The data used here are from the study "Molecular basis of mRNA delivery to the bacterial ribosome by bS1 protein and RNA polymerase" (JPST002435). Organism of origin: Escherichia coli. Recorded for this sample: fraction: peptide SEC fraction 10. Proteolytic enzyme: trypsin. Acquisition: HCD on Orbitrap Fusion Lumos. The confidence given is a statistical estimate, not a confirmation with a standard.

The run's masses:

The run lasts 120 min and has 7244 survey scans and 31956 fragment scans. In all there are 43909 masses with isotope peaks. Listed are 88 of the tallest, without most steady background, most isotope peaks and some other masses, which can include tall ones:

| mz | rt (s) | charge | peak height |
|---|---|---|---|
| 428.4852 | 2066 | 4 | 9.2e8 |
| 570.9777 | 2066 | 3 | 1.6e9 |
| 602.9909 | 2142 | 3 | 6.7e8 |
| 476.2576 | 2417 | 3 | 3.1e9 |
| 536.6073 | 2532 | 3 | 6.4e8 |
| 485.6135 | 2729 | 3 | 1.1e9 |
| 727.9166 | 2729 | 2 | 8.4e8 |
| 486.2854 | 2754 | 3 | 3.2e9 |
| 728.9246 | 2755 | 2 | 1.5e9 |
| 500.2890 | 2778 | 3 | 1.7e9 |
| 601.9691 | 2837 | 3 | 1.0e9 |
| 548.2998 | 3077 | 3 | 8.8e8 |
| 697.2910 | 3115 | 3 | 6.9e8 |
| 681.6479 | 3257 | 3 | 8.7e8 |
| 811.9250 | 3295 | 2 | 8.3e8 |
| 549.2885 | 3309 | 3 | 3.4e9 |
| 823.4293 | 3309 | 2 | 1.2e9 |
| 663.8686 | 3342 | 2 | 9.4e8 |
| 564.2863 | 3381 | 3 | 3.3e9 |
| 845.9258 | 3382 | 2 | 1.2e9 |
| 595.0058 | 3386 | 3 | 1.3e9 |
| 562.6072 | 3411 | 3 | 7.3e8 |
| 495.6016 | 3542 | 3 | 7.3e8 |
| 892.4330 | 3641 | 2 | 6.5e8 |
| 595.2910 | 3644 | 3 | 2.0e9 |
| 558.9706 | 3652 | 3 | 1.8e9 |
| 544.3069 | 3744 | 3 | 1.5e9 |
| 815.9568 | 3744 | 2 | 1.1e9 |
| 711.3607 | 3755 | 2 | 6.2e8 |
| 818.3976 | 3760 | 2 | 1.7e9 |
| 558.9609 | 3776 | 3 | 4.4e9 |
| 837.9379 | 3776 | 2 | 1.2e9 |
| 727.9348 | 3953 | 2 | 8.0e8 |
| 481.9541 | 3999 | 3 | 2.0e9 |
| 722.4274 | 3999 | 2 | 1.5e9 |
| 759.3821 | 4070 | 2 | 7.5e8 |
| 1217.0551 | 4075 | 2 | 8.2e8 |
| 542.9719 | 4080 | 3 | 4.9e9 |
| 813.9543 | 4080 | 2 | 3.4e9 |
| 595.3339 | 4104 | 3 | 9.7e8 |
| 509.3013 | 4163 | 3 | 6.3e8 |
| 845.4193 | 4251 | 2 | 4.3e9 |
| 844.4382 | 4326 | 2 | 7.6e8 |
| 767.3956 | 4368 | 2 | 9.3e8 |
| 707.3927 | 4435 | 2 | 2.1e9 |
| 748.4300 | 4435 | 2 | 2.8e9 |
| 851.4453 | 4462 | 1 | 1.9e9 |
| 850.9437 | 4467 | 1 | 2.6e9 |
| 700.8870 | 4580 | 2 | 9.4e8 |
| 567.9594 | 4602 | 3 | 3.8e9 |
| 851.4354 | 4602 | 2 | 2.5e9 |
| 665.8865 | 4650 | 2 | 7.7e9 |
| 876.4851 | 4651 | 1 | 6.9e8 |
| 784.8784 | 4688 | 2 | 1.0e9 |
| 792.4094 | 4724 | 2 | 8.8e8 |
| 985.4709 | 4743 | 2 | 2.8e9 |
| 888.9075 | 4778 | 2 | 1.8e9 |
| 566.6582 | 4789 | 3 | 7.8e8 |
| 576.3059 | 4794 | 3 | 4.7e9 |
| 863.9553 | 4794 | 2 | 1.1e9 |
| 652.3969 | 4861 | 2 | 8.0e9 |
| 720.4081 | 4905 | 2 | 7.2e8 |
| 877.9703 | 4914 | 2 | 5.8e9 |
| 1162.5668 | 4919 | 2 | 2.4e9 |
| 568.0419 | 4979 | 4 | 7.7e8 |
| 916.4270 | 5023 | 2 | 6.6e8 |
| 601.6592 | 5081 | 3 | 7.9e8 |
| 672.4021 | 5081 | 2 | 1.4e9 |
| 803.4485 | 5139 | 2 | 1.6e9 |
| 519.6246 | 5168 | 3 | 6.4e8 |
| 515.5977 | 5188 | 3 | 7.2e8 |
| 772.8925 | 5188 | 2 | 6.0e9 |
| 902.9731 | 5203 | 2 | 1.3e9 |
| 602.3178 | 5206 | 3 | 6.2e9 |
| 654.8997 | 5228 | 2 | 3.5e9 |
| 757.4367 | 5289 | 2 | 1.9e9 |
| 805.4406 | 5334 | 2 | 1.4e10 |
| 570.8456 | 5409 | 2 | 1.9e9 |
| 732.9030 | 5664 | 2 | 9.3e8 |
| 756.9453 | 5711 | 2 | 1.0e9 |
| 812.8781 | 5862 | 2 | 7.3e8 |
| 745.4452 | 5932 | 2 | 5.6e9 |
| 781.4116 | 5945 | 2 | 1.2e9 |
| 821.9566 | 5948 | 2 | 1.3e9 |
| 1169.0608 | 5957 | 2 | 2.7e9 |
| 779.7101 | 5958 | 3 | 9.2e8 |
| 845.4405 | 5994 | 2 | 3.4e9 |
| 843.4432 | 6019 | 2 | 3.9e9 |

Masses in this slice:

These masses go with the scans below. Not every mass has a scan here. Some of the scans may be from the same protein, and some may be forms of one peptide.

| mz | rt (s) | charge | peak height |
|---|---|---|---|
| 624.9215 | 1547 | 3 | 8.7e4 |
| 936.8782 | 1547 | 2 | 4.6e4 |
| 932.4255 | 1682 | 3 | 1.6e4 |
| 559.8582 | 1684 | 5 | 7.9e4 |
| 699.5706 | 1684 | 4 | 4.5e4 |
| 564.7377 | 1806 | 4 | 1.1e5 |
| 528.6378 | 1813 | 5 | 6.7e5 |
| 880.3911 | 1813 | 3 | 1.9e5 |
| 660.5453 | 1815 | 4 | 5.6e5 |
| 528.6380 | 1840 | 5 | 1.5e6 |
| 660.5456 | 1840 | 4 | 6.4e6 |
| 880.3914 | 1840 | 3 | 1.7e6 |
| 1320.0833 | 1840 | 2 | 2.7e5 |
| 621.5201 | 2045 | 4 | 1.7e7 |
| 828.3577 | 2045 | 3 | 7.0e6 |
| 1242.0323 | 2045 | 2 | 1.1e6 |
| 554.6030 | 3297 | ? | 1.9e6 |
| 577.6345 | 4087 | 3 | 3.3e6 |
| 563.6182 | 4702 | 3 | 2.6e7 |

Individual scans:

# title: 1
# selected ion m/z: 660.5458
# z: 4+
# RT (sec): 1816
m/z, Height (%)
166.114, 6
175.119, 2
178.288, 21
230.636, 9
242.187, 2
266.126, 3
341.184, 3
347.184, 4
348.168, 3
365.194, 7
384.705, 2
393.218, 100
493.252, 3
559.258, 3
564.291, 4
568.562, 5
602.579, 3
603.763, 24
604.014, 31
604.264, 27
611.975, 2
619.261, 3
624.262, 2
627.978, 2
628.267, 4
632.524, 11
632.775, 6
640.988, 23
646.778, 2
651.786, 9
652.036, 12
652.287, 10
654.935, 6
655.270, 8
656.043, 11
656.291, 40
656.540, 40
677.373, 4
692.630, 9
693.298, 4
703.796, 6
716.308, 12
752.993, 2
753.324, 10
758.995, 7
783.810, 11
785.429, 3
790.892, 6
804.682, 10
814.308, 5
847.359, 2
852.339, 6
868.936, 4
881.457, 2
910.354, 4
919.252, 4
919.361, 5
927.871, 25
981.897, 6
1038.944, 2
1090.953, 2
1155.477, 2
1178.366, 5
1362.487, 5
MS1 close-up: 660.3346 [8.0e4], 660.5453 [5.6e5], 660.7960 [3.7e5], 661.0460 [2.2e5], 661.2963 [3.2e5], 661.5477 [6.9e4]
Assigned peaks:
y2^2 166.114
y1 175.119
y3^2 230.636
int(HQ) 266.126
b3-H2O 347.184
b3-NH3 348.168
b3 365.194
y6-NH3^2 384.705
y6^2 393.218
b4 493.252
y9^2 559.258
b5 564.291
y13^3 568.562
y20^4 603.763
y20^4 13C 604.014
y20^4 13C2 604.264
y16^3 654.935
y16^3 13C 655.270
prec-H2O^4 656.043
prec-NH3^4 656.291
prec-NH3^4 13C 656.540
b6 677.373
y17^3 692.630
y11^2 703.796
y18^3 716.308
b13-NH3^2 753.324
y19^3 758.995
y12^2 783.810
y6 785.429
y20^3 804.682
y13^2 852.339
b16-NH3^2 919.361
b16^2 927.871
y16^2 981.897
Candidate peptides:
1) LNHQAISATHC(cam)C(cam)EC(cam)GDPIDERR (99%)
Protein: Conjugal transfer protein TraR (AU473_22640, A0AAN1ALQ8)

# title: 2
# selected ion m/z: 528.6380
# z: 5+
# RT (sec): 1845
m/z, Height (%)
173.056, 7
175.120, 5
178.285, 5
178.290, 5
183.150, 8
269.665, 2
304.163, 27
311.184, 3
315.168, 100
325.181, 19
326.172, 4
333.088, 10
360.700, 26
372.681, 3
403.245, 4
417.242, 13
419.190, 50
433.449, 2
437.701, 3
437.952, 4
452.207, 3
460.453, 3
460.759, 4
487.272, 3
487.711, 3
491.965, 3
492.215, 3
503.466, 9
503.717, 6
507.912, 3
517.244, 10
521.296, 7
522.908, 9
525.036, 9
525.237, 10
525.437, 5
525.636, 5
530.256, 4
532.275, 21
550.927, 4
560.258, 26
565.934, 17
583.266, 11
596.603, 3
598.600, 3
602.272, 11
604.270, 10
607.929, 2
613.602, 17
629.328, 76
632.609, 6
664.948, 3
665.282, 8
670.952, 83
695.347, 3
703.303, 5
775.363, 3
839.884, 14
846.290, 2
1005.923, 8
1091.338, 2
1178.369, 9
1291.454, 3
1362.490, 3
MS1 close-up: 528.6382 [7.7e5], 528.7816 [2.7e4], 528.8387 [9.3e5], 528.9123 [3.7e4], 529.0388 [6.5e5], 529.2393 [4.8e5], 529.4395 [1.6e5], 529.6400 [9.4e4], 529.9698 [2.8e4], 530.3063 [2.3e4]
Assigned peaks:
int(GD) 173.056
y1 175.120
y2 304.163
y5^2 315.168
b5^2 325.181
int(DPI) 326.172
int(C(cam)GD) 333.088
b6^2 360.700
y6^2 372.681
b7^2 417.242
y3 419.190
b8^2 460.759
b9-H2O^2 487.272
b13^3 517.244
b4 521.296
prec-H2O^5 525.036
prec-NH3^5 525.237
prec-NH3^5 13C 525.437
prec-NH3^5 13C2 525.636
y4 532.275
b14^3 560.258
b15^3 613.602
y5 629.328
b16^3 632.609
b17^3 670.952
b12^2 695.347
b18^3 703.303
b13^2 775.363
b14^2 839.884
b17^2 1005.923
Candidate peptides:
1) RLNHQAISATHC(cam)C(cam)EC(cam)GDPIDER (99%)
Protein: Conjugal transfer protein TraR (AU473_22640, A0AAN1ALQ8)

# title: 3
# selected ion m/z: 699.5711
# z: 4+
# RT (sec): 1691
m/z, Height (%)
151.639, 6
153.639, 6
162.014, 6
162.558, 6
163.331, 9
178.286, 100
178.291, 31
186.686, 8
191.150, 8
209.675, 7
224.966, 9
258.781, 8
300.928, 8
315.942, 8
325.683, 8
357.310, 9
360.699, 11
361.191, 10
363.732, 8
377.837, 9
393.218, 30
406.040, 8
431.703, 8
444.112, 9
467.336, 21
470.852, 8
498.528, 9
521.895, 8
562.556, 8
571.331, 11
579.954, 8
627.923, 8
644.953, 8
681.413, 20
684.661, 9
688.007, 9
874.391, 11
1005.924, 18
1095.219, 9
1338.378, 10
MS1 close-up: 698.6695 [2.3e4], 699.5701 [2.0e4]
Relative to scan 2, this peptide measures about 156.10 Da heavier. Recurring here: that scan's b6^2 and b17^2. Moved by the same mass, divided by the ion's charge: that scan's y5^2 to 393.218 (y6^2 here).
Assigned peaks:
b6^2 360.699
y6^2 393.218
b22^3 874.391
b17^2 1005.924
Candidate peptides:
1) RLNHQAISATHC(cam)C(cam)EC(cam)GDPIDERR (60%)
2) none of these (40%)
Protein: Conjugal transfer protein TraR (AU473_22640, A0AAN1ALQ8), if the peptide is right

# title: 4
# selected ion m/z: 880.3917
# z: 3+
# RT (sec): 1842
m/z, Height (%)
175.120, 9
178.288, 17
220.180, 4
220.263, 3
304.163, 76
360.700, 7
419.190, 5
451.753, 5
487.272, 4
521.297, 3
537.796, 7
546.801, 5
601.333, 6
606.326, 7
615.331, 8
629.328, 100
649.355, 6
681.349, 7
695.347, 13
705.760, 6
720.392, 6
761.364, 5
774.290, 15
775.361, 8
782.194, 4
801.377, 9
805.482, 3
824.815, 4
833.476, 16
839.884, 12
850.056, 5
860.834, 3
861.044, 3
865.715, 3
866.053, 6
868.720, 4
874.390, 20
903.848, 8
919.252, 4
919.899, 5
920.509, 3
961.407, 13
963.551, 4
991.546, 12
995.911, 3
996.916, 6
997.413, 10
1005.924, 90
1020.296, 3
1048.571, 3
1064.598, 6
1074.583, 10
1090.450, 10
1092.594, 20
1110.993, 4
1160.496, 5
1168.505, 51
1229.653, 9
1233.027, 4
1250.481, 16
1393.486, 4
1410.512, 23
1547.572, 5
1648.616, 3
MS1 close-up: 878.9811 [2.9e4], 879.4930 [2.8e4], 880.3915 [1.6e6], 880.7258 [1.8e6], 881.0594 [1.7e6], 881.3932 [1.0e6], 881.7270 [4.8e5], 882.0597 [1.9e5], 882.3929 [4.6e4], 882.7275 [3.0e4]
Same neutral mass as scan 2, in a different charge state and at about the same time. Recurring here: scan 2's b12^2, b13^2, b14^2, b17^2, y1, y2, y3 and y5.
Assigned peaks:
y1 175.120
y2 304.163
b6^2 360.700
y3 419.190
b8-H2O^2 451.753
b9-H2O^2 487.272
b4 521.297
b10-H2O^2 537.796
b10^2 546.801
b11-H2O^2 606.326
b11^2 615.331
y5 629.328
b5 649.355
b12^2 695.347
y11^2 705.760
b6 720.392
y12^2 774.290
b13^2 775.361
y7 801.377
a7 805.482
y13^2 824.815
b7 833.476
b14^2 839.884
prec-H2O^3 874.390
y15^2 903.848
b15^2 919.899
b8 920.509
y8 961.407
a9 963.551
b9 991.546
y17^2 995.911
b17-H2O^2 996.916
b17-NH3^2 997.413
b17^2 1005.924
a10 1064.598
b10-H2O 1074.583
y9 1090.450
b10 1092.594
b19^2 1110.993
b20^2 1168.505
b11 1229.653
b21^2 1233.027
y10 1250.481
y11-NH3 1393.486
y11 1410.512
y12 1547.572
y13 1648.616
Candidate peptides:
1) RLNHQAISATHC(cam)C(cam)EC(cam)GDPIDER (99%)
Protein: Conjugal transfer protein TraR (AU473_22640, A0AAN1ALQ8)

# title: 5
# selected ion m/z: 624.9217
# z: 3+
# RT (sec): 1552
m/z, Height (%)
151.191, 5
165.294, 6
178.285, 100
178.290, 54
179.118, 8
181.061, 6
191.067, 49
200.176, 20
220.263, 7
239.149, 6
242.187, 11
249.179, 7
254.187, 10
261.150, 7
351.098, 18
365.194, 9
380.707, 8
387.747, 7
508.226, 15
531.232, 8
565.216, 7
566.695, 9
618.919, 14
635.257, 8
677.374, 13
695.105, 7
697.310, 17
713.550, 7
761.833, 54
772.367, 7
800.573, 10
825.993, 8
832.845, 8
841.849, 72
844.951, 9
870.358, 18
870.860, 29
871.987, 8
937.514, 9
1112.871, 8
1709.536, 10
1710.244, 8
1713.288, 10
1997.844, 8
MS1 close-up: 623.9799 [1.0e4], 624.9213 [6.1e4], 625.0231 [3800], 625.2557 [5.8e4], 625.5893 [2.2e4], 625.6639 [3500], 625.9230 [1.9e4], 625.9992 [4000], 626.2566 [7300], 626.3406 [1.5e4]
Assigned peaks:
y2 191.067
y3 351.098
b3 365.194
prec-H2O^3 618.919
b6 677.374
b12^2 697.310
b13^2 761.833
b14-H2O^2 832.845
b14^2 841.849
b15^2 870.358
b15^2 13C 870.860
Candidate peptides:
1) LNHQAISATHC(cam)C(cam)EC(cam)GD (90%)
Protein: Conjugal transfer protein TraR (AU473_22640, A0AAN1ALQ8)

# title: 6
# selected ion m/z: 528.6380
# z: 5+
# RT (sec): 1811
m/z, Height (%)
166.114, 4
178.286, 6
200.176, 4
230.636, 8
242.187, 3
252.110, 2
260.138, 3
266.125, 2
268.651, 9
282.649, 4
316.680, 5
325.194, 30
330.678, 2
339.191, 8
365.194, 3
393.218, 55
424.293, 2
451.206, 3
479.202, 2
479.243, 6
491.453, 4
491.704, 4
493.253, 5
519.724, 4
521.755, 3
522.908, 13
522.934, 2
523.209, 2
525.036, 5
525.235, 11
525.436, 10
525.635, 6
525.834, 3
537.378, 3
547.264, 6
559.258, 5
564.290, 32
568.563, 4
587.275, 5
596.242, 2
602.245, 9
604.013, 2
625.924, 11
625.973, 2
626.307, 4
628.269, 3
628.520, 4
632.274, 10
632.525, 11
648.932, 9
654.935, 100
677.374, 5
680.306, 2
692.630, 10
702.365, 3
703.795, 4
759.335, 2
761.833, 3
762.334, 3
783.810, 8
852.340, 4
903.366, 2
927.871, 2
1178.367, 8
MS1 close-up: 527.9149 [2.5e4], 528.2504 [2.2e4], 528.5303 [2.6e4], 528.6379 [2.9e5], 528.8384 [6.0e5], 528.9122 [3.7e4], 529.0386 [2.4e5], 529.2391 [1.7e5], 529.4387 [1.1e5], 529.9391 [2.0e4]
The same neutral mass as scan 1, at another charge and at about the same time. The peaks in common include that scan's y6^2, y9^2, y11^2, y12^2, y13^2, y13^3, y16^3 and y17^3.
Assigned peaks:
y2^2 166.114
y3^2 230.636
int(NH) 252.110
int(HQ) 266.125
b5^2 282.649
b6-NH3^2 330.678
b6^2 339.191
b3 365.194
y6^2 393.218
int(NHQA) 451.206
y8^2 479.243
b4 493.253
prec-H2O^5 525.036
prec-NH3^5 525.235
prec-NH3^5 13C 525.436
prec-NH3^5 13C2 525.635
prec-NH3^5 13C3 525.834
b5-NH3 547.264
y9^2 559.258
b5 564.290
y13^3 568.563
y14^3 602.245
y15^3 625.924
y16^3 654.935
b6 677.374
y17^3 692.630
y11^2 703.795
b13^2 761.833
b13^2 13C 762.334
y12^2 783.810
y13^2 852.340
b16^2 927.871
Candidate peptides:
1) LNHQAISATHC(cam)C(cam)EC(cam)GDPIDERR (99%)
Protein: Conjugal transfer protein TraR (AU473_22640, A0AAN1ALQ8)

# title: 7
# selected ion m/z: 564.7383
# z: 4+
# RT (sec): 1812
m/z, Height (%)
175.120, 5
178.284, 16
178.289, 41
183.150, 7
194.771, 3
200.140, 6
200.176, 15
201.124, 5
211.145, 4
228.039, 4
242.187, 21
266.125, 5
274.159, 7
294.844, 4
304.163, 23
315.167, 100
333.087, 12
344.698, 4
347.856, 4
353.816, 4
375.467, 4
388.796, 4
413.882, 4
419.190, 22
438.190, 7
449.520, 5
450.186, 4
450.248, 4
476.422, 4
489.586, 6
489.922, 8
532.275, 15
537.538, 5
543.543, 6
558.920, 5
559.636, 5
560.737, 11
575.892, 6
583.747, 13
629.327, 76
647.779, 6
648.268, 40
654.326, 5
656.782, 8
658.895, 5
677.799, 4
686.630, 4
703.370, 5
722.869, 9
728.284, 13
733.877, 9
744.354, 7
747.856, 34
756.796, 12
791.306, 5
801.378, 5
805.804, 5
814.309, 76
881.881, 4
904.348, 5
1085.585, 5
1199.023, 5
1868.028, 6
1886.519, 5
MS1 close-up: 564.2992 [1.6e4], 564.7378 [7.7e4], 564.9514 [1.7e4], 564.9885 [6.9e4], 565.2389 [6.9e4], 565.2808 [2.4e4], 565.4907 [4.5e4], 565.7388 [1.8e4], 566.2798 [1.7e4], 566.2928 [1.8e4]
Relative to scan 4, the neutral mass is about 383.23 Da lighter. Recurring here: that scan's y1, y2, y3, y5 and y7. Moved by the same mass, divided by the ion's charge: that scan's b5 to 266.125 (b2 here), b7 to 450.248 (b4 here), b13^2 to 583.747 (b10^2 here), b14^2 to 648.268 (b11^2 here), b15^2 to 728.284 (b12^2 here).
Assigned peaks:
y1 175.120
int(PI-CO) 183.150
int(IS) 201.124
int(PI) 211.145
b2 266.125
y2 304.163
y5^2 315.167
int(C(cam)GD) 333.087
y3 419.190
b4 450.248
y4 532.275
b10^2 583.747
y5 629.327
b11^2 648.268
b12^2 728.284
y6 744.354
b13^2 756.796
y7 801.378
b14^2 814.309
Candidate peptides:
1) HQAISATHC(cam)C(cam)EC(cam)GDPIDER (99%)
Protein: Conjugal transfer protein TraR (AU473_22640, A0AAN1ALQ8)

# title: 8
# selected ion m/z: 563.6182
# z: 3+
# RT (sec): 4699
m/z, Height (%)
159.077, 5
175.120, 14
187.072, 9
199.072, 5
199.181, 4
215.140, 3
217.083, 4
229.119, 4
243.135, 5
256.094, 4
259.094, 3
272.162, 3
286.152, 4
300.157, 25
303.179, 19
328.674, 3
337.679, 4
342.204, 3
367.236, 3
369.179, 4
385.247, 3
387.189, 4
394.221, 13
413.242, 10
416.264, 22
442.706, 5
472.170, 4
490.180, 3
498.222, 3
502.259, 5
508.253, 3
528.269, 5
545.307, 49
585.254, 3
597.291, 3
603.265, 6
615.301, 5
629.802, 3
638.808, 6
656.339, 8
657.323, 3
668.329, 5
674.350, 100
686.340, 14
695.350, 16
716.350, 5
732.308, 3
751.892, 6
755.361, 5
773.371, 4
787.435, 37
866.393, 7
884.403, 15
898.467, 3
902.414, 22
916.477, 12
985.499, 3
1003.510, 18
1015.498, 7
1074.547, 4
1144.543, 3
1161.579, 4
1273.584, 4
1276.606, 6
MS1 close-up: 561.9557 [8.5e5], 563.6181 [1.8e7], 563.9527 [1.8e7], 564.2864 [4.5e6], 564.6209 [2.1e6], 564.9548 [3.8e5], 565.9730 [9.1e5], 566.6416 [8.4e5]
Assigned peaks:
a2 159.077
y1 175.120
b2 187.072
int(SE-H2O) 199.072
int(EI-CO) 215.140
int(SE) 217.083
int(DI) 229.119
int(EI) 243.135
int(EE) 259.094
a3 272.162
y2-NH3 286.152
b3 300.157
y2 303.179
y5-H2O^2 328.674
y5^2 337.679
int(DII) 342.204
a4 385.247
int(IDSA) 387.189
y6^2 394.221
b4 413.242
y3 416.264
y8^2 502.259
b5 528.269
y4 545.307
b6-H2O 597.291
b6 615.301
y11-H2O^2 629.802
y11^2 638.808
y5-H2O 656.339
y5-NH3 657.323
b7-H2O 668.329
y5 674.350
b7 686.340
y12^2 695.350
y13^2 751.892
b8-H2O 755.361
b8 773.371
y6 787.435
b9-H2O 884.403
y7-H2O 898.467
b9 902.414
y7 916.477
y8-H2O 985.499
y8 1003.510
b10 1015.498
y9 1074.547
b11 1144.543
y10 1161.579
b12 1273.584
y11 1276.606
Candidate peptides:
1) ADIIDSASEIEELQR (50%)
2) ADLIDSASEIEELQR (50%)
Protein: Conjugal transfer protein TraR (AU473_22640, A0AAN1ALQ8)

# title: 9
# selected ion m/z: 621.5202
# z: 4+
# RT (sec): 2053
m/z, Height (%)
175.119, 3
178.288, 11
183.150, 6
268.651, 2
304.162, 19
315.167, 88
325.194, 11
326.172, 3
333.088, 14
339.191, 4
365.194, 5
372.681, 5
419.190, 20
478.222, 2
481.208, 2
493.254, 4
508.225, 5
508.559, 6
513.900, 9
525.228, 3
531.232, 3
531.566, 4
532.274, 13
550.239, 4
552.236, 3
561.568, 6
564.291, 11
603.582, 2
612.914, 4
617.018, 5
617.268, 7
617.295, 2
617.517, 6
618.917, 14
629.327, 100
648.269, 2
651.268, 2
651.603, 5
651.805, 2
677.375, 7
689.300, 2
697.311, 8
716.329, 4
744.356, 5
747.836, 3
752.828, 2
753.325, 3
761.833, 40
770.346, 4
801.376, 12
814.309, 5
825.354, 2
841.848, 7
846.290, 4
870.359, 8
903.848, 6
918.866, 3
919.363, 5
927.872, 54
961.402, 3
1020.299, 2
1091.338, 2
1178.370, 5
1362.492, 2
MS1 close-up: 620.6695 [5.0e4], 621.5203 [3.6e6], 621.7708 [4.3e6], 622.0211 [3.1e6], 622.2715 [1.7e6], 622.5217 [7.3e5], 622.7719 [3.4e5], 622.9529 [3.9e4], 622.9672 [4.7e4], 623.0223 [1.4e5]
Against scan 4, this peptide measures about 156.10 Da lighter. The peaks in common include that scan's y1, y2, y3, y5, y7, y8 and y15^2. Shifted by that mass, divided by the ion's charge: that scan's b4 to 365.194 (b3 here), b5 to 493.254 (b4 here), b6 to 564.291 (b5 here), b7 to 677.375 (b6 here), b12^2 to 617.295 (b11^2 here).
Assigned peaks:
y1 175.119
y2 304.162
y5^2 315.167
int(DPI) 326.172
int(C(cam)GD) 333.088
b6^2 339.191
b3 365.194
y6^2 372.681
y3 419.190
y8^2 481.208
b4 493.254
b13^3 508.225
b13^3 13C 508.559
y4 532.274
b14^3 561.568
b5 564.291
prec-H2O^4 617.018
prec-NH3^4 617.268
b11^2 617.295
prec-NH3^4 13C 617.517
b16^3 618.917
y5 629.327
b17^3 651.268
b6 677.375
b12^2 697.311
y6 744.356
b13-H2O^2 752.828
b13-NH3^2 753.325
b13^2 761.833
y7 801.376
b14^2 841.848
b15^2 870.359
y15^2 903.848
b16-H2O^2 918.866
b16-NH3^2 919.363
b16^2 927.872
y8 961.402
Candidate peptides:
1) LNHQAISATHC(cam)C(cam)EC(cam)GDPIDER (99%)
Protein: Conjugal transfer protein TraR (AU473_22640, A0AAN1ALQ8)

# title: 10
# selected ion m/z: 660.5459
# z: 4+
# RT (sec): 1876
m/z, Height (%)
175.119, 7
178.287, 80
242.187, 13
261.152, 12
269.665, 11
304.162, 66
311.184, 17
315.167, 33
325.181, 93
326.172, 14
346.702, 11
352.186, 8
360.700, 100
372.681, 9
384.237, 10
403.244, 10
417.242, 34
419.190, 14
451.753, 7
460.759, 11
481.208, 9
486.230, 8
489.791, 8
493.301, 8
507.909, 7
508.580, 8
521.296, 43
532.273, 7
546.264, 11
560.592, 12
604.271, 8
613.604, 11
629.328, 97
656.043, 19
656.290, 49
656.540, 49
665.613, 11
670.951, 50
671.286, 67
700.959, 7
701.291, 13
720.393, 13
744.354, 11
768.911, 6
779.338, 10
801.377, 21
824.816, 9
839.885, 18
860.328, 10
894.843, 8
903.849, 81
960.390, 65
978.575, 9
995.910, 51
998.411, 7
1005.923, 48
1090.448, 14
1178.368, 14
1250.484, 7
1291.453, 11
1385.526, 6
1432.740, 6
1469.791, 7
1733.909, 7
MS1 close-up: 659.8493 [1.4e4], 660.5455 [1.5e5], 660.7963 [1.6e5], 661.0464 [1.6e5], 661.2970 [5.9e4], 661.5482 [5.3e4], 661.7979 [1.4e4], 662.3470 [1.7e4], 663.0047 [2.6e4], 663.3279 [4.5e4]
Same neutral mass as scan 2, in a different charge state. Shared peaks include that scan's b17^3, y1, y2, y3, y4, y5, y5^2 and y6^2.
Assigned peaks:
y1 175.119
b4^2 261.152
y2 304.162
y5^2 315.167
b5^2 325.181
int(DPI) 326.172
b6-NH3^2 352.186
b6^2 360.700
y6^2 372.681
b3 384.237
b7^2 417.242
y3 419.190
b8-H2O^2 451.753
b8^2 460.759
y8^2 481.208
a4 493.301
b4 521.296
y4 532.273
b15^3 613.604
y5 629.328
prec-H2O^4 656.043
prec-NH3^4 656.290
prec-NH3^4 13C 656.540
b17^3 670.951
b17^3 13C 671.286
b6 720.393
y6 744.354
b20^3 779.338
y7 801.377
y13^2 824.816
b14^2 839.885
y14^2 860.328
y15-H2O^2 894.843
y15^2 903.849
y16^2 960.390
y17^2 995.910
b17^2 1005.923
y9 1090.448
y10 1250.484
Candidate peptides:
1) RLNHQAISATHC(cam)C(cam)EC(cam)GDPIDER (99%)
Protein: Conjugal transfer protein TraR (AU473_22640, A0AAN1ALQ8)

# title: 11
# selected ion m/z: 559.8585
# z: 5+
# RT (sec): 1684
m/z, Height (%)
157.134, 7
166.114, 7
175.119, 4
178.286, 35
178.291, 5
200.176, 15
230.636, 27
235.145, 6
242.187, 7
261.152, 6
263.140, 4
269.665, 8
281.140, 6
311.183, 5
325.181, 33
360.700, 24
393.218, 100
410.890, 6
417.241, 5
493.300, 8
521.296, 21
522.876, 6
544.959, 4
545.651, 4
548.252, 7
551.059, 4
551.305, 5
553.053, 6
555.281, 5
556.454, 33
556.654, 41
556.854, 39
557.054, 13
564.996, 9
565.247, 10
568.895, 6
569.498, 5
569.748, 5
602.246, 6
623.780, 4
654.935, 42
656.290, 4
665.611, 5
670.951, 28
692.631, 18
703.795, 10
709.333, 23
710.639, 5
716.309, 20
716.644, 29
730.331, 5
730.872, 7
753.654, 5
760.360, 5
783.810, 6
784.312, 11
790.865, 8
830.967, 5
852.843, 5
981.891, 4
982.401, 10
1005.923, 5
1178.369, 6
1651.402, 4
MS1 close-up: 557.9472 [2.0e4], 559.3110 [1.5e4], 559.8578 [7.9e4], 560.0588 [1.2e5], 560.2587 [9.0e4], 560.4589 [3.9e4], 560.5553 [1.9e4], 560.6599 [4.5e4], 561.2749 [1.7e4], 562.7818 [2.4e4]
Compared with scan 10, this peptide measures about 156.10 Da heavier. The peaks in common include scan 10's b4, b4^2, b5^2, b6^2, b7^2, b17^2, b17^3 and y1. Moved by the same mass, divided by the ion's charge: scan 10's y5^2 to 393.218 (y6^2 here), y15^2 to 981.891 (y16^2 here).
Assigned peaks:
y2^2 166.114
y1 175.119
y3^2 230.636
b4^2 261.152
b5^2 325.181
b6^2 360.700
y6^2 393.218
b7^2 417.241
a4 493.300
b4 521.296
y12^3 522.876
prec-NH3^5 556.454
prec-NH3^5 13C 556.654
prec-NH3^5 13C2 556.854
prec-NH3^5 13C3 557.054
y14^3 602.246
y10^2 623.780
y16^3 654.935
b17^3 670.951
y17^3 692.631
y11^2 703.795
y18^3 716.309
y18^3 13C 716.644
y12^2 783.810
y12^2 13C 784.312
y16^2 981.891
y16^2 13C 982.401
b17^2 1005.923
Candidate peptides:
1) RLNHQAISATHC(cam)C(cam)EC(cam)GDPIDERR (99%)
Protein: Conjugal transfer protein TraR (AU473_22640, A0AAN1ALQ8)

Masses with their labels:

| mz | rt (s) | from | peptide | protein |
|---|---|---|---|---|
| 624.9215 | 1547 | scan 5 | LNHQAISATHC(cam)C(cam)EC(cam)GD | Conjugal transfer protein TraR (A0AAN1ALQ8) |
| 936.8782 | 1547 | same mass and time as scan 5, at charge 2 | LNHQAISATHC(cam)C(cam)EC(cam)GD | Conjugal transfer protein TraR (A0AAN1ALQ8) |
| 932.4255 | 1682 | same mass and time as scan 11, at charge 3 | RLNHQAISATHC(cam)C(cam)EC(cam)GDPIDERR | Conjugal transfer protein TraR (A0AAN1ALQ8) |
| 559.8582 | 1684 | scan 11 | RLNHQAISATHC(cam)C(cam)EC(cam)GDPIDERR | Conjugal transfer protein TraR (A0AAN1ALQ8) |
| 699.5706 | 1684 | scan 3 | RLNHQAISATHC(cam)C(cam)EC(cam)GDPIDERR (uncertain) | Conjugal transfer protein TraR (A0AAN1ALQ8), if the peptide is right |
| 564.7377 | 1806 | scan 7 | HQAISATHC(cam)C(cam)EC(cam)GDPIDER | Conjugal transfer protein TraR (A0AAN1ALQ8) |
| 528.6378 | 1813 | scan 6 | LNHQAISATHC(cam)C(cam)EC(cam)GDPIDERR | Conjugal transfer protein TraR (A0AAN1ALQ8) |
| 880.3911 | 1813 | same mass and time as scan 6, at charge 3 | LNHQAISATHC(cam)C(cam)EC(cam)GDPIDERR | Conjugal transfer protein TraR (A0AAN1ALQ8) |
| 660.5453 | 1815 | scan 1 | LNHQAISATHC(cam)C(cam)EC(cam)GDPIDERR | Conjugal transfer protein TraR (A0AAN1ALQ8) |
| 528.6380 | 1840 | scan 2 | RLNHQAISATHC(cam)C(cam)EC(cam)GDPIDER | Conjugal transfer protein TraR (A0AAN1ALQ8) |
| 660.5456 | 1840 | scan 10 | RLNHQAISATHC(cam)C(cam)EC(cam)GDPIDER | Conjugal transfer protein TraR (A0AAN1ALQ8) |
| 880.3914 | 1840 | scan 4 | RLNHQAISATHC(cam)C(cam)EC(cam)GDPIDER | Conjugal transfer protein TraR (A0AAN1ALQ8) |
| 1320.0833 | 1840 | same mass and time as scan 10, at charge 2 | RLNHQAISATHC(cam)C(cam)EC(cam)GDPIDER | Conjugal transfer protein TraR (A0AAN1ALQ8) |
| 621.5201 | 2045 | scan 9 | LNHQAISATHC(cam)C(cam)EC(cam)GDPIDER | Conjugal transfer protein TraR (A0AAN1ALQ8) |
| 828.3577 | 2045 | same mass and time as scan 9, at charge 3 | LNHQAISATHC(cam)C(cam)EC(cam)GDPIDER | Conjugal transfer protein TraR (A0AAN1ALQ8) |
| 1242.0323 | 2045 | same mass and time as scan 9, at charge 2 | LNHQAISATHC(cam)C(cam)EC(cam)GDPIDER | Conjugal transfer protein TraR (A0AAN1ALQ8) |
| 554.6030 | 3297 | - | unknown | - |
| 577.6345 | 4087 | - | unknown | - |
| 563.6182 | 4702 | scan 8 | ADIIDSASEIEELQR (I or L uncertain) | Conjugal transfer protein TraR (A0AAN1ALQ8) |

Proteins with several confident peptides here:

- Scans 1, 2, 4, 5, 6, 7, 8, 9, 10 and 11: 7 peptides of Conjugal transfer protein TraR (AU473_22640, A0AAN1ALQ8). These scans cover residues 2-16 and 24-46 of its 73 residues. Scan 3 may belong here too.